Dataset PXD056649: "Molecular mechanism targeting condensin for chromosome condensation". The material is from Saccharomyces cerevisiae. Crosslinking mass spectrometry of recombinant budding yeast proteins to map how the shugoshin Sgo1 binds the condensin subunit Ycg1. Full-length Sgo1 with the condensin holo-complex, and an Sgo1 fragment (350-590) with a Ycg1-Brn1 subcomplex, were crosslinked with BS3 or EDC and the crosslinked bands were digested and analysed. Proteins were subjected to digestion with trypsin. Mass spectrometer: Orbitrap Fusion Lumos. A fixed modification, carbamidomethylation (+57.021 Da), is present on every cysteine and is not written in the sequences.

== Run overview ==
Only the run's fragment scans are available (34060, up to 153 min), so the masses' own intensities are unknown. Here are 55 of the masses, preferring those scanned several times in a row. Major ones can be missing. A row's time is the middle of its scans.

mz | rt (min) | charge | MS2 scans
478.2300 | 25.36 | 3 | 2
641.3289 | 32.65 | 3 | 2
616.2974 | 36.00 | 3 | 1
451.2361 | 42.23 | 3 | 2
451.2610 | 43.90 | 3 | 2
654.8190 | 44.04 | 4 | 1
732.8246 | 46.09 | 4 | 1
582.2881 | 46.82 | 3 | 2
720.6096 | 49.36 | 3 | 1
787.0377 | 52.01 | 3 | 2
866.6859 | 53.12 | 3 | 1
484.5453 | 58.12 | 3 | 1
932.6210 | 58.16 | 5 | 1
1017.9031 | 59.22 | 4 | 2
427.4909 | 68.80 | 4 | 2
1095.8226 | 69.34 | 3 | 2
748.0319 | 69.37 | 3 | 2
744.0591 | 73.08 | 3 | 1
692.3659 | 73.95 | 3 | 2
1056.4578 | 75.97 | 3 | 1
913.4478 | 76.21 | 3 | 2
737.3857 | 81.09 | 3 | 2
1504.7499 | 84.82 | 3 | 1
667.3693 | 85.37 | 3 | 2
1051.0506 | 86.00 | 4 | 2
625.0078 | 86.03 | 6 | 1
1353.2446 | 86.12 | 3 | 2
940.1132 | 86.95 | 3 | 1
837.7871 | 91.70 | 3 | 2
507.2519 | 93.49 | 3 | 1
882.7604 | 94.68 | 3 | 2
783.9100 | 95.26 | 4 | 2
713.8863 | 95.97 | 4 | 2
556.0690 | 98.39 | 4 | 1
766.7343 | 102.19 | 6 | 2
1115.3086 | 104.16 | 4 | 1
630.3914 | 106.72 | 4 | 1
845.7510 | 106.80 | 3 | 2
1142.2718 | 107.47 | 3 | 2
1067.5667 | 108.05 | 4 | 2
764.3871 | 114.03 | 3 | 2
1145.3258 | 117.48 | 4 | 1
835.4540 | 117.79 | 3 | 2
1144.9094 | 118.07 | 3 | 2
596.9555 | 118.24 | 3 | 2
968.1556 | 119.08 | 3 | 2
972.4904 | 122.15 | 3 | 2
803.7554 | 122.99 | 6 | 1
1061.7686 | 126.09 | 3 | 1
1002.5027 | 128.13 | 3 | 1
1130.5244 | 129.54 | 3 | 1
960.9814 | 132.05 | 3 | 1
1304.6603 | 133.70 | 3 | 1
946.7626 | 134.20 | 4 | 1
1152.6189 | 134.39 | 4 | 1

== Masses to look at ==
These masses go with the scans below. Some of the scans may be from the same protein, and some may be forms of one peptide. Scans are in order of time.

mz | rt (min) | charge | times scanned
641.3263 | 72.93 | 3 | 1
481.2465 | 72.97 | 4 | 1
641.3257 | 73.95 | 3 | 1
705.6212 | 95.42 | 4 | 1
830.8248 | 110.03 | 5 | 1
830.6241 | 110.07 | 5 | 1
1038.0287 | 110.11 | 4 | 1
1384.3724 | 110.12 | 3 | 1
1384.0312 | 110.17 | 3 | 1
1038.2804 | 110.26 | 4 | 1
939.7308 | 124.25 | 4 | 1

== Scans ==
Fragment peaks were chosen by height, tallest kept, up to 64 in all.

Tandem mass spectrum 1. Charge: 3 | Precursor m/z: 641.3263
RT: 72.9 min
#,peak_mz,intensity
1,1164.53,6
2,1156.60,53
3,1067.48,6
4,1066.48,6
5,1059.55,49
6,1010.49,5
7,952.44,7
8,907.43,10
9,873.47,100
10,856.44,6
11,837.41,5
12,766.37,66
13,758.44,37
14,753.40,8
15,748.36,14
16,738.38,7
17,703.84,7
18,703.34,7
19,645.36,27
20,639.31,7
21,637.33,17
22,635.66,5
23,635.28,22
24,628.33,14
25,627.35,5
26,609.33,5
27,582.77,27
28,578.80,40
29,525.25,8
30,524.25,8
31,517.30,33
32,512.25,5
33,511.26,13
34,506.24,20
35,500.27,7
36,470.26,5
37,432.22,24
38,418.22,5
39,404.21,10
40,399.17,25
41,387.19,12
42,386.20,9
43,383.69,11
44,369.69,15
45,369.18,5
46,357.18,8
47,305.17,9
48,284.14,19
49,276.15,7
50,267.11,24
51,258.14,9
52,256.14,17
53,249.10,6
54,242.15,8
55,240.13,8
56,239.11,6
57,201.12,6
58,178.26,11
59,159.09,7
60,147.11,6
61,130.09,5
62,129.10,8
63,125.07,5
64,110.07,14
Possible sequences:
  HEKELEPWDLQLQEK (99%)
From: Structural maintenance of chromosomes protein 4 (SMC4, Q12267)
Peak assignments:
110.07 → immonium H
129.10 → y1-H2O
130.09 → y1-NH3
147.11 → y1
159.09 → immonium W
239.11 → a2
242.15 → int LQ
249.10 → b2-H2O
256.14 → int PW-CO
258.14 → y2-H2O
267.11 → b2
276.15 → y2
284.14 → int PW
357.18 → int DLQ
383.69 → b6^2
386.20 → y3-H2O
387.19 → y3-NH3
399.17 → int PWD
404.21 → y3
432.22 → b7^2
470.26 → int DLQL
500.27 → y4-NH3
506.24 → b4-H2O
512.25 → int PWDL
517.30 → y4
524.25 → b4
525.25 → b8^2
578.80 → y9^2
582.77 → b9^2
609.33 → a5
627.35 → y5-H2O
628.33 → y5-NH3
635.66 → parent-NH3^3
637.33 → b5
639.31 → b10^2
645.36 → y5
703.34 → b11^2
703.84 → b11^2 13C
738.38 → a6
748.36 → b6-H2O
753.40 → int PWDLQL
758.44 → y6
766.37 → b6
856.44 → y7-NH3
873.47 → y7
1059.55 → y8
1156.60 → y9
1164.53 → b9

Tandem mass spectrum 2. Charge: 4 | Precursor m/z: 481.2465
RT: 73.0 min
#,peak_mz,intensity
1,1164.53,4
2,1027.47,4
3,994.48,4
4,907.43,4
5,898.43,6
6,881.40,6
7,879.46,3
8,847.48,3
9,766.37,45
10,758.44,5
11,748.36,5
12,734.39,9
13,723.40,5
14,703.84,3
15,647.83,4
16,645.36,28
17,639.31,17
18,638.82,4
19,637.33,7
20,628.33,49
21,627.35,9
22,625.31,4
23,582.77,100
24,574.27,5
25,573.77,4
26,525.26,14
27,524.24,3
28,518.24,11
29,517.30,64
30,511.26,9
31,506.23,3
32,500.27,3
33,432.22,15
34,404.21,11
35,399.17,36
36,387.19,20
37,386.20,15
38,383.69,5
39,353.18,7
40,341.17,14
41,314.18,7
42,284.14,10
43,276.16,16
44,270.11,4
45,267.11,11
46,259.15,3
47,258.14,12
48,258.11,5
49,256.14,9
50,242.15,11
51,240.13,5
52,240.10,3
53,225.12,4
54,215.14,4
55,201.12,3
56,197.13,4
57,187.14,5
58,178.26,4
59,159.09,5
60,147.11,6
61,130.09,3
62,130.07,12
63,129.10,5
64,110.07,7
The same neutral mass as scan 1, in a different charge state and at about the same time. Shared peaks include that scan's b9^2, b10^2, y1, y2, y3, y4, y5 and y6.
Possible sequences:
  HEKELEPWDLQLQEK (99%)
From: Structural maintenance of chromosomes protein 4 (SMC4, Q12267)
Peak assignments:
110.07 → immonium H
129.10 → y1-H2O
130.09 → y1-NH3
147.11 → y1
159.09 → immonium W
240.10 → int QE-H2O
242.15 → int LQ
256.14 → int PW-CO
258.11 → int QE
258.14 → y2-H2O
259.15 → y4^2
267.11 → b2
276.16 → y2
284.14 → int PW
314.18 → y5-H2O^2
383.69 → b6^2
386.20 → y3-H2O
387.19 → y3-NH3
399.17 → int PWD
404.21 → y3
432.22 → b7^2
500.27 → y4-NH3
506.23 → b4-H2O
517.30 → y4
524.24 → b4
525.26 → b8^2
573.77 → b9-H2O^2
574.27 → b9-H2O^2 13C
582.77 → b9^2
627.35 → y5-H2O
628.33 → y5-NH3
637.33 → b5
639.31 → b10^2
645.36 → y5
748.36 → b6-H2O
758.44 → y6
766.37 → b6
1164.53 → b9

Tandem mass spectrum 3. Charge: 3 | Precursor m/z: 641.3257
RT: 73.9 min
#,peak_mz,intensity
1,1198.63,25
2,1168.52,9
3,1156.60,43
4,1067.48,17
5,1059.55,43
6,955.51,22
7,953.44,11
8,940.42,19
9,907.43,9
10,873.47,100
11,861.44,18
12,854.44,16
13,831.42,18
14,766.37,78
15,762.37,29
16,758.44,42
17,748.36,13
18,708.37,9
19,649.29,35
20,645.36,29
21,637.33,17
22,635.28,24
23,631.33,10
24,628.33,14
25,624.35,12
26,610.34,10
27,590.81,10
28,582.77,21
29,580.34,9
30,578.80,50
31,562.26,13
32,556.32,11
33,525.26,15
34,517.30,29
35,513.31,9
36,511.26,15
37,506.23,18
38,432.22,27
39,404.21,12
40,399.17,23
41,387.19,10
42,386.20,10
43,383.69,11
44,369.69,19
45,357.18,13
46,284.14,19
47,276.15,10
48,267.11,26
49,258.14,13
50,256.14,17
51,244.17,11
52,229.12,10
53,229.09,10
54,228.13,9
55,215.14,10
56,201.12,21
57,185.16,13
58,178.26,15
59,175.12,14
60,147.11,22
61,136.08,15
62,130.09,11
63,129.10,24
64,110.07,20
The same neutral mass as scan 2, in a different charge state. The peaks in common include scan 2's b8^2, b9^2, y1, y2, y3, y4, y5 and y6.
Possible sequences:
  HEKELEPWDLQLQEK (99%)
From: Structural maintenance of chromosomes protein 4 (SMC4, Q12267)
Peak assignments:
110.07 → immonium H
129.10 → y1-H2O
130.09 → y1-NH3
147.11 → y1
201.12 → int DL-CO
229.12 → int DL
256.14 → int PW-CO
258.14 → y2-H2O
267.11 → b2
276.15 → y2
284.14 → int PW
357.18 → int DLQ
383.69 → b6^2
386.20 → y3-H2O
387.19 → y3-NH3
399.17 → int PWD
404.21 → y3
432.22 → b7^2
506.23 → b4-H2O
517.30 → y4
525.26 → b8^2
578.80 → y9^2
582.77 → b9^2
628.33 → y5-NH3
637.33 → b5
645.36 → y5
748.36 → b6-H2O
758.44 → y6
766.37 → b6
873.47 → y7
1059.55 → y8
1156.60 → y9

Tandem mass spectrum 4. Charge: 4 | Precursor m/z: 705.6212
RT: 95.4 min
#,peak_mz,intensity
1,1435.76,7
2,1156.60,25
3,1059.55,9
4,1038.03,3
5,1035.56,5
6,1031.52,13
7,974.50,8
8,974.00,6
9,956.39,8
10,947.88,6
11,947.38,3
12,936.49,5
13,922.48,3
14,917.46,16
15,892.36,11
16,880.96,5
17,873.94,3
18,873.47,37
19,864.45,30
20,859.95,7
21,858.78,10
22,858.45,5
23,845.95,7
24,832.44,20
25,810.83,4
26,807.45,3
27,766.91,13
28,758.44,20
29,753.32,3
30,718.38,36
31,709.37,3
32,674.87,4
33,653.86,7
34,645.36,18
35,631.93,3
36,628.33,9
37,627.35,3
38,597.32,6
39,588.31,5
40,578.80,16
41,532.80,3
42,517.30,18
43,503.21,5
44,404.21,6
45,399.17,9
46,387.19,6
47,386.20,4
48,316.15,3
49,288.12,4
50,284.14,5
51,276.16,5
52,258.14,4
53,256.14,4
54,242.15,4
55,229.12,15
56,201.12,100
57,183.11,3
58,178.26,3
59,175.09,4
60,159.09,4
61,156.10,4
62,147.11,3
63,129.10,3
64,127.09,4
Relative to scan 1, this peptide measures about 897.50 Da heavier. The peaks in common include that scan's y3, y4, y5, y6, y7, y8, y9 and y9^2. Moved by the same mass, divided by the ion's charge: that scan's b6^2 to 832.44 (b14^2 here), b7^2 to 880.96 (b15^2 here), b8^2 to 974.00 (b16^2 here), b9^2 to 1031.52 (b17^2 here).
Possible sequences:
  DISAEIIRHEKELEPWDLQLQEK (99%)
From: Structural maintenance of chromosomes protein 4 (SMC4, Q12267) (or a close relative)
Peak assignments:
129.10 → y1-H2O
147.11 → y1
159.09 → immonium W
201.12 → a2
229.12 → b2
242.15 → int LQ
256.14 → int PW-CO
258.14 → y2-H2O
276.16 → y2
284.14 → int PW
288.12 → int SAE
316.15 → b3
386.20 → y3-H2O
387.19 → b4
399.17 → int PWD
404.21 → y3
517.30 → y4
578.80 → y9^2
627.35 → y5-H2O
628.33 → y5-NH3
645.36 → y5
758.44 → y6
832.44 → b14^2
864.45 → y21^3
873.47 → y7
880.96 → b15^2
974.00 → b16^2
974.50 → b16^2 13C
1031.52 → b17^2
1035.56 → b9
1059.55 → y8
1156.60 → y9

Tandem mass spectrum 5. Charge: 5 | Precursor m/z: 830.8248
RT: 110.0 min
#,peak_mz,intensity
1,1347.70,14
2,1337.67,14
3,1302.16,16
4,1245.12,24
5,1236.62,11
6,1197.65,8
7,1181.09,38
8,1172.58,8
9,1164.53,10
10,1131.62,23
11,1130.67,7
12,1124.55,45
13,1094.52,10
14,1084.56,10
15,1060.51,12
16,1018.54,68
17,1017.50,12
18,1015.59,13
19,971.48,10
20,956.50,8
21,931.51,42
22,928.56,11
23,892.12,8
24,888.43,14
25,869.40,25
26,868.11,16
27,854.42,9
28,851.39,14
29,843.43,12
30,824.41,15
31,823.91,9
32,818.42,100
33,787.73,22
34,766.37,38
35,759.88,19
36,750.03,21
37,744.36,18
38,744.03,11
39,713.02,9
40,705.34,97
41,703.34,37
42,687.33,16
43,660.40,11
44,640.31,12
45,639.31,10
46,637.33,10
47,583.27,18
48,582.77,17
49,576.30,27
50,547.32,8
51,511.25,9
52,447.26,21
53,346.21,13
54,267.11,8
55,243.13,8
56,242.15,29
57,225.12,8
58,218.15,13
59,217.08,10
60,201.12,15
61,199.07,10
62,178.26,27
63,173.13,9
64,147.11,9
Possible sequences:
  HEKELEPWDLQLQEKESQIQLAESELSLLEETQAK as its M+1 isotope (98%)
From: Structural maintenance of chromosomes protein 4 (SMC4, Q12267)
Peak assignments:
147.11 → y1
199.07 → int ES-H2O
201.12 → y2-NH3
217.08 → int ES
218.15 → y2
225.12 → int EL-H2O
242.15 → int LQ
243.13 → int EL
267.11 → b2
346.21 → y3
447.26 → y4
576.30 → y5
582.77 → b9^2
583.27 → b9^2 13C
637.33 → b5
639.31 → b10^2
640.31 → int PWDLQ
687.33 → y6-H2O
703.34 → b11^2
705.34 → y6
750.03 → b18^3
759.88 → b12^2
766.37 → b6
787.73 → b19^3
818.42 → y7
823.91 → b13^2
824.41 → b13^2 13C
868.11 → b21^3
888.43 → b14^2
931.51 → y8
1018.54 → y9
1060.51 → b17^2
1124.55 → b18^2
1131.62 → y10
1164.53 → b9
1172.58 → b19-NH3^2
1181.09 → b19^2
1245.12 → b20^2
1347.70 → y12

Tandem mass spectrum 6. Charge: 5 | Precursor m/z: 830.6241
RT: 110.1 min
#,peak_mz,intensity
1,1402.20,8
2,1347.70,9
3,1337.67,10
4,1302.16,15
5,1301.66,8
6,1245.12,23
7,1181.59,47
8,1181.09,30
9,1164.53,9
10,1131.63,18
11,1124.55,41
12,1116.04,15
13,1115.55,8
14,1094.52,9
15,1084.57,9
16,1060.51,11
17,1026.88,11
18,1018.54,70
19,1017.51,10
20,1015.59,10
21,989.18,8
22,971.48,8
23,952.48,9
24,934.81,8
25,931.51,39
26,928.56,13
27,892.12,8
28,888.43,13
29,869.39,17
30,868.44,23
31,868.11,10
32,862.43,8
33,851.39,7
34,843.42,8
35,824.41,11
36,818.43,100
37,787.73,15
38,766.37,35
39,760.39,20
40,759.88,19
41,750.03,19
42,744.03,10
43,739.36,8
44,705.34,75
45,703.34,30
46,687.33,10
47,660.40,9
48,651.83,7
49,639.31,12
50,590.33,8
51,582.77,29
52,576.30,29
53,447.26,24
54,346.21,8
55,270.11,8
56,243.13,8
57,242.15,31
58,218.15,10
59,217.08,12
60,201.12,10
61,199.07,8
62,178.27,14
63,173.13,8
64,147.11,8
Compared with scan 1, the neutral mass is about 2227.13 Da heavier. Recurring here: scan 1's b6, b9, b9^2, b10^2, b11^2 and y1.
Possible sequences:
  HEKELEPWDLQLQEKESQIQLAESELSLLEETQAK (99%)
From: Structural maintenance of chromosomes protein 4 (SMC4, Q12267)
Peak assignments:
147.11 → y1
199.07 → int ES-H2O
201.12 → y2-NH3
217.08 → int ES
218.15 → y2
242.15 → int LQ
243.13 → int EL
346.21 → y3
447.26 → y4
576.30 → y5
582.77 → b9^2
639.31 → b10^2
687.33 → y6-H2O
703.34 → b11^2
705.34 → y6
750.03 → b18^3
759.88 → b12^2
760.39 → b12^2 13C
766.37 → b6
787.73 → b19^3
818.43 → y7
868.11 → b21^3
868.44 → b21^3 13C
888.43 → b14^2
931.51 → y8
934.81 → b23^3
952.48 → b15^2
1018.54 → y9
1060.51 → b17^2
1115.55 → b18-H2O^2
1116.04 → b18-NH3^2
1124.55 → b18^2
1131.63 → y10
1164.53 → b9
1181.09 → b19^2
1181.59 → b19^2 13C
1245.12 → b20^2
1301.66 → b21^2
1302.16 → b21^2 13C
1347.70 → y12

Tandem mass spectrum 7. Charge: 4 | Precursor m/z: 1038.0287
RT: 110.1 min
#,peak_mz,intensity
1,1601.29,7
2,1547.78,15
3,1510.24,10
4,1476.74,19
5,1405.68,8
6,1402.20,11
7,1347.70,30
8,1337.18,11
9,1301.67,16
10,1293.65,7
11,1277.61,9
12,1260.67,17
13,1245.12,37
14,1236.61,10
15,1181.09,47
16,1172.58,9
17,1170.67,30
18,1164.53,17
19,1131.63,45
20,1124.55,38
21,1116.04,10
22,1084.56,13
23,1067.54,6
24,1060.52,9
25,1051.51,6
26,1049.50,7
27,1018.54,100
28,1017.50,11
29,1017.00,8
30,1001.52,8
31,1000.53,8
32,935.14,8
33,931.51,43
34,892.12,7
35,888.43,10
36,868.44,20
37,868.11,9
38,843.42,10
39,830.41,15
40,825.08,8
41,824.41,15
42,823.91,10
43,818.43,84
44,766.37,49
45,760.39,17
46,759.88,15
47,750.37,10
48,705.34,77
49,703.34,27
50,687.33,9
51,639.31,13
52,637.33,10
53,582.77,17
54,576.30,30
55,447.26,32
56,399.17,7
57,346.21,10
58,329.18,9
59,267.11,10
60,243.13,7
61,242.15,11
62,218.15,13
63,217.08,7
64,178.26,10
Same neutral mass as scan 6, in a different charge state and at about the same time. The peaks in common include that scan's y4, y5, y6, y7, y8, y9, y10 and y12.
Possible sequences:
  HEKELEPWDLQLQEKESQIQLAESELSLLEETQAK (99%)
From: Structural maintenance of chromosomes protein 4 (SMC4, Q12267)
Peak assignments:
217.08 → int ES
218.15 → y2
242.15 → int LQ
243.13 → int EL
267.11 → b2
329.18 → y3-NH3
346.21 → y3
399.17 → int PWD
447.26 → y4
576.30 → y5
582.77 → b9^2
637.33 → b5
639.31 → b10^2
687.33 → y6-H2O
703.34 → b11^2
705.34 → y6
759.88 → b12^2
760.39 → b12^2 13C
766.37 → b6
818.43 → y7
823.91 → b13^2
824.41 → b13^2 13C
830.41 → b20^3
868.11 → b21^3
868.44 → b21^3 13C
888.43 → b14^2
931.51 → y8
1000.53 → y9-H2O
1001.52 → y9-NH3
1017.00 → b16^2
1017.50 → b16^2 13C
1018.54 → y9
1049.50 → b8
1051.51 → b17-H2O^2
1060.52 → b17^2
1116.04 → b18-NH3^2
1124.55 → b18^2
1131.63 → y10
1164.53 → b9
1172.58 → b19-NH3^2
1181.09 → b19^2
1236.61 → b20-NH3^2
1245.12 → b20^2
1260.67 → y11
1277.61 → b10
1301.67 → b21^2
1337.18 → b22^2
1347.70 → y12
1405.68 → b11
1476.74 → y13
1547.78 → y14
1601.29 → b27-NH3^2

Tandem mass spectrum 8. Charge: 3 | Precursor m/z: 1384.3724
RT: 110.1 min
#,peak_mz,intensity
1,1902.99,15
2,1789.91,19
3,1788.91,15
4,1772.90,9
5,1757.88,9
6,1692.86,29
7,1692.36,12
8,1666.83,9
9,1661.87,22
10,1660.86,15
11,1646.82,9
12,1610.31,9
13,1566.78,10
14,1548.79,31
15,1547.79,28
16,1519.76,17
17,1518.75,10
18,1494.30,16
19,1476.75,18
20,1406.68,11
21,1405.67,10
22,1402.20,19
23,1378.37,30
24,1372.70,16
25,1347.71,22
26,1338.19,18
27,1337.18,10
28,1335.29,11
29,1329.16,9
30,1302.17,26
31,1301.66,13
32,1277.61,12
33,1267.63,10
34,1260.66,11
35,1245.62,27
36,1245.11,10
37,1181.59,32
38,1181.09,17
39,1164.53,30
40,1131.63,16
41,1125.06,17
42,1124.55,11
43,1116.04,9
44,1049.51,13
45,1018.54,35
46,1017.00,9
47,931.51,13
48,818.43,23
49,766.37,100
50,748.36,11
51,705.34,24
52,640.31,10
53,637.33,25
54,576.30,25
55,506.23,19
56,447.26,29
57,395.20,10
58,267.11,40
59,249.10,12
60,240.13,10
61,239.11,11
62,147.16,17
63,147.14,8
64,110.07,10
Possible sequences:
  HEKELEPWDLQLQEKESQIQLAESELSLLEETQAK as its M+2 isotope (99%)
From: Structural maintenance of chromosomes protein 4 (SMC4, Q12267)
Peak assignments:
110.07 → immonium H
239.11 → a2
249.10 → b2-H2O
267.11 → b2
395.20 → b3
447.26 → y4
506.23 → b4-H2O
576.30 → y5
637.33 → b5
640.31 → int PWDLQ
705.34 → y6
748.36 → b6-H2O
766.37 → b6
818.43 → y7
931.51 → y8
1017.00 → b16^2
1018.54 → y9
1049.51 → b8
1116.04 → b18-NH3^2
1124.55 → b18^2
1125.06 → b18^2 13C
1131.63 → y10
1164.53 → b9
1181.09 → b19^2
1181.59 → b19^2 13C
1245.11 → b20^2
1245.62 → b20^2 13C
1260.66 → y11
1277.61 → b10
1301.66 → b21^2
1337.18 → b22^2
1347.71 → y12
1372.70 → y24^2
1405.67 → b11
1406.68 → b11 13C
1476.75 → y13
1518.75 → b12
1519.76 → b12 13C
1547.79 → y14
1548.79 → y14 13C
1646.82 → b13
1660.86 → y15
1661.87 → y15 13C
1692.36 → y29^2
1692.86 → y29^2 13C
1788.91 → y16
1789.91 → y16 13C

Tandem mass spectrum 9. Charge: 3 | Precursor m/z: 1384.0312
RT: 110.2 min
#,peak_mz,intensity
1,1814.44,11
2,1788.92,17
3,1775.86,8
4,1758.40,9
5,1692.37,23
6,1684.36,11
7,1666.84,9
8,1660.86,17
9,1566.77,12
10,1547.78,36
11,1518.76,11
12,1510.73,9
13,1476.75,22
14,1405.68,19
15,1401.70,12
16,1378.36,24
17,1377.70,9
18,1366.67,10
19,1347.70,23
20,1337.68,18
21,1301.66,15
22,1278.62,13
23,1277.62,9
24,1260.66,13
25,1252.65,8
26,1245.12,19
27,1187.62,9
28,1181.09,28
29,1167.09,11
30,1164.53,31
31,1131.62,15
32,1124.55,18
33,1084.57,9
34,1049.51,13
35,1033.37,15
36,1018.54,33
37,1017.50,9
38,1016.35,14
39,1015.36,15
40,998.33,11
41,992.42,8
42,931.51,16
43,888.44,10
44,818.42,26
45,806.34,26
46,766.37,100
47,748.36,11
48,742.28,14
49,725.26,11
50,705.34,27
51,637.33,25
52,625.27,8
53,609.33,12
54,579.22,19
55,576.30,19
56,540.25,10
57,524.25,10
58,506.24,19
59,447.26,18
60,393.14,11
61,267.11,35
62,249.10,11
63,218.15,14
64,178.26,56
Possible sequences:
  HEKELEPWDLQLQEKESQIQLAESELSLLEETQAK as its M+1 isotope (99%)
From: Structural maintenance of chromosomes protein 4 (SMC4, Q12267)
Peak assignments:
218.15 → y2
249.10 → b2-H2O
267.11 → b2
447.26 → y4
506.24 → b4-H2O
524.25 → b4
576.30 → y5
609.33 → a5
637.33 → b5
705.34 → y6
748.36 → b6-H2O
766.37 → b6
818.42 → y7
888.44 → b14^2
931.51 → y8
1018.54 → y9
1049.51 → b8
1124.55 → b18^2
1131.62 → y10
1164.53 → b9
1181.09 → b19^2
1187.62 → y21^2
1245.12 → b20^2
1260.66 → y11
1277.62 → b10
1278.62 → b10 13C
1301.66 → b21^2
1347.70 → y12
1377.70 → parent-H2O^3
1401.70 → b23^2
1405.68 → b11
1476.75 → y13
1518.76 → b12
1547.78 → y14
1660.86 → y15
1692.37 → y29^2
1775.86 → b14
1788.92 → y16

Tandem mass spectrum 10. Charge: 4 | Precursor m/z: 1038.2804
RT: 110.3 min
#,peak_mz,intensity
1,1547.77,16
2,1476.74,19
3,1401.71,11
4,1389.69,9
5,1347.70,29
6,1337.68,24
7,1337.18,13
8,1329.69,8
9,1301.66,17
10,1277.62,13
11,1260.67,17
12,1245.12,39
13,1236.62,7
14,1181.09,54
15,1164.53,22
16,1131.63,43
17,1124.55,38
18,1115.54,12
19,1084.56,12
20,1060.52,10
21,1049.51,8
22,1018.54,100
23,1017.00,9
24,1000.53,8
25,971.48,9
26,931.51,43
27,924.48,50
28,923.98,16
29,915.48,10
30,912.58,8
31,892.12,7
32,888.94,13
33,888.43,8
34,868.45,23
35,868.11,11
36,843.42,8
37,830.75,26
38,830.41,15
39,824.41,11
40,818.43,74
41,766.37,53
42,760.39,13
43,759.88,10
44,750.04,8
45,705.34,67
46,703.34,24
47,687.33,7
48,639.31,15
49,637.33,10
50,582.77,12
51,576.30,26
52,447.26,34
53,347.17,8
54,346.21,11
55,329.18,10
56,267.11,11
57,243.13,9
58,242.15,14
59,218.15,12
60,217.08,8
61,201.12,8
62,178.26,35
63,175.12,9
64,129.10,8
Possible sequences:
  HEKELEPWDLQLQEKESQIQLAESELSLLEETQAK as its M+1 isotope (99%)
From: Structural maintenance of chromosomes protein 4 (SMC4, Q12267)
Peak assignments:
129.10 → y1-H2O
201.12 → y2-NH3
217.08 → int ES
218.15 → y2
242.15 → int LQ
243.13 → int EL
267.11 → b2
329.18 → y3-NH3
346.21 → y3
447.26 → y4
576.30 → y5
582.77 → b9^2
637.33 → b5
639.31 → b10^2
687.33 → y6-H2O
703.34 → b11^2
705.34 → y6
750.04 → b18^3
759.88 → b12^2
760.39 → b12^2 13C
766.37 → b6
818.43 → y7
830.41 → b20^3
830.75 → b20^3 13C
868.11 → b21^3
868.45 → b21^3 13C
888.43 → b14^2
888.94 → b14^2 13C
915.48 → y24^3
931.51 → y8
1000.53 → y9-H2O
1017.00 → b16^2
1018.54 → y9
1049.51 → b8
1060.52 → b17^2
1115.54 → b18-H2O^2
1124.55 → b18^2
1131.63 → y10
1164.53 → b9
1181.09 → b19^2
1245.12 → b20^2
1260.67 → y11
1277.62 → b10
1301.66 → b21^2
1329.69 → y12-H2O
1337.18 → b22^2
1337.68 → b22^2 13C
1347.70 → y12
1401.71 → b23^2
1476.74 → y13
1547.77 → y14

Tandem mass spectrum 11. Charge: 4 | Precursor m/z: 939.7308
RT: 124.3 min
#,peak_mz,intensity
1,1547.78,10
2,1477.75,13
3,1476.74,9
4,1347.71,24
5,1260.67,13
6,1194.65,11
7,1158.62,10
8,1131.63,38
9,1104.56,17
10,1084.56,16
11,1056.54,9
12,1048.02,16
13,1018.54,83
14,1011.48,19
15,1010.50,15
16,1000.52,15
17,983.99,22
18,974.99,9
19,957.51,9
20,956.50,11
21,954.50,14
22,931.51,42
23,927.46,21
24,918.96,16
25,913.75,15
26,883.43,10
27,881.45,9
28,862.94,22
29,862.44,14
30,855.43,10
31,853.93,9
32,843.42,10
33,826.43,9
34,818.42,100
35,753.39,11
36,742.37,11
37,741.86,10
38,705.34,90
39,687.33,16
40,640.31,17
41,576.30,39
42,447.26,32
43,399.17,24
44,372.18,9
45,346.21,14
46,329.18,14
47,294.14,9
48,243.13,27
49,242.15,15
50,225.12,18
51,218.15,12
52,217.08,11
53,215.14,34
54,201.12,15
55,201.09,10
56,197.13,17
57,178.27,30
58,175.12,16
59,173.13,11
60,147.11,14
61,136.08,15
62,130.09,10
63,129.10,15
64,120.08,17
Possible sequences:
  ELEPWDLQLQEKESQIQLAESELSLLEETQAK as its M+1 isotope (99%)
From: Structural maintenance of chromosomes protein 4 (SMC4, Q12267)
Peak assignments:
129.10 → y1-H2O
130.09 → y1-NH3
147.11 → y1
201.09 → int AE
201.12 → y2-NH3
215.14 → a2
217.08 → int ES
218.15 → y2
225.12 → b2-H2O
242.15 → int LQ
243.13 → b2
329.18 → y3-NH3
346.21 → y3
372.18 → b3
399.17 → int PWD
447.26 → y4
576.30 → y5
640.31 → int PWDLQ
687.33 → y6-H2O
705.34 → y6
753.39 → int PWDLQL
818.42 → y7
855.43 → a7
883.43 → b7
927.46 → b15^2
931.51 → y8
974.99 → b16-H2O^2
983.99 → b16^2
1000.52 → y9-H2O
1011.48 → b8
1018.54 → y9
1048.02 → b17^2
1104.56 → b18^2
1131.63 → y10
1260.67 → y11
1347.71 → y12
1476.74 → y13
1477.75 → y13 13C
1547.78 → y14

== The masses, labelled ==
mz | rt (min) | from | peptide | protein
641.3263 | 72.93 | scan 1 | HEKELEPWDLQLQEK | SMC4
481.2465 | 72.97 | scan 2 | HEKELEPWDLQLQEK | SMC4
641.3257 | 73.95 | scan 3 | HEKELEPWDLQLQEK | SMC4
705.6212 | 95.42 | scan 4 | DISAEIIRHEKELEPWDLQLQEK | SMC4 (or a close relative)
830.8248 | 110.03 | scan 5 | HEKELEPWDLQLQEKESQIQLAESELSLLEETQAK as its M+1 isotope | SMC4
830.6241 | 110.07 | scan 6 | HEKELEPWDLQLQEKESQIQLAESELSLLEETQAK | SMC4
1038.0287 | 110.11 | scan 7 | HEKELEPWDLQLQEKESQIQLAESELSLLEETQAK | SMC4
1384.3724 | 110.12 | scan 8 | HEKELEPWDLQLQEKESQIQLAESELSLLEETQAK as its M+2 isotope | SMC4
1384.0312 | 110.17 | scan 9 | HEKELEPWDLQLQEKESQIQLAESELSLLEETQAK as its M+1 isotope | SMC4
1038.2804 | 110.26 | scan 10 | HEKELEPWDLQLQEKESQIQLAESELSLLEETQAK as its M+1 isotope | SMC4
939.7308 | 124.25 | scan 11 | ELEPWDLQLQEKESQIQLAESELSLLEETQAK as its M+1 isotope | SMC4

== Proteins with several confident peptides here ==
- Scans 1, 2, 3, 4, 5, 6, 7, 8, 9, 10 and 11: 4 peptides of Structural maintenance of chromosomes protein 4 (SMC4, Q12267). These scans cover residues 546-588 of its 1418 residues. 1 of the peptides could also come from a close relative.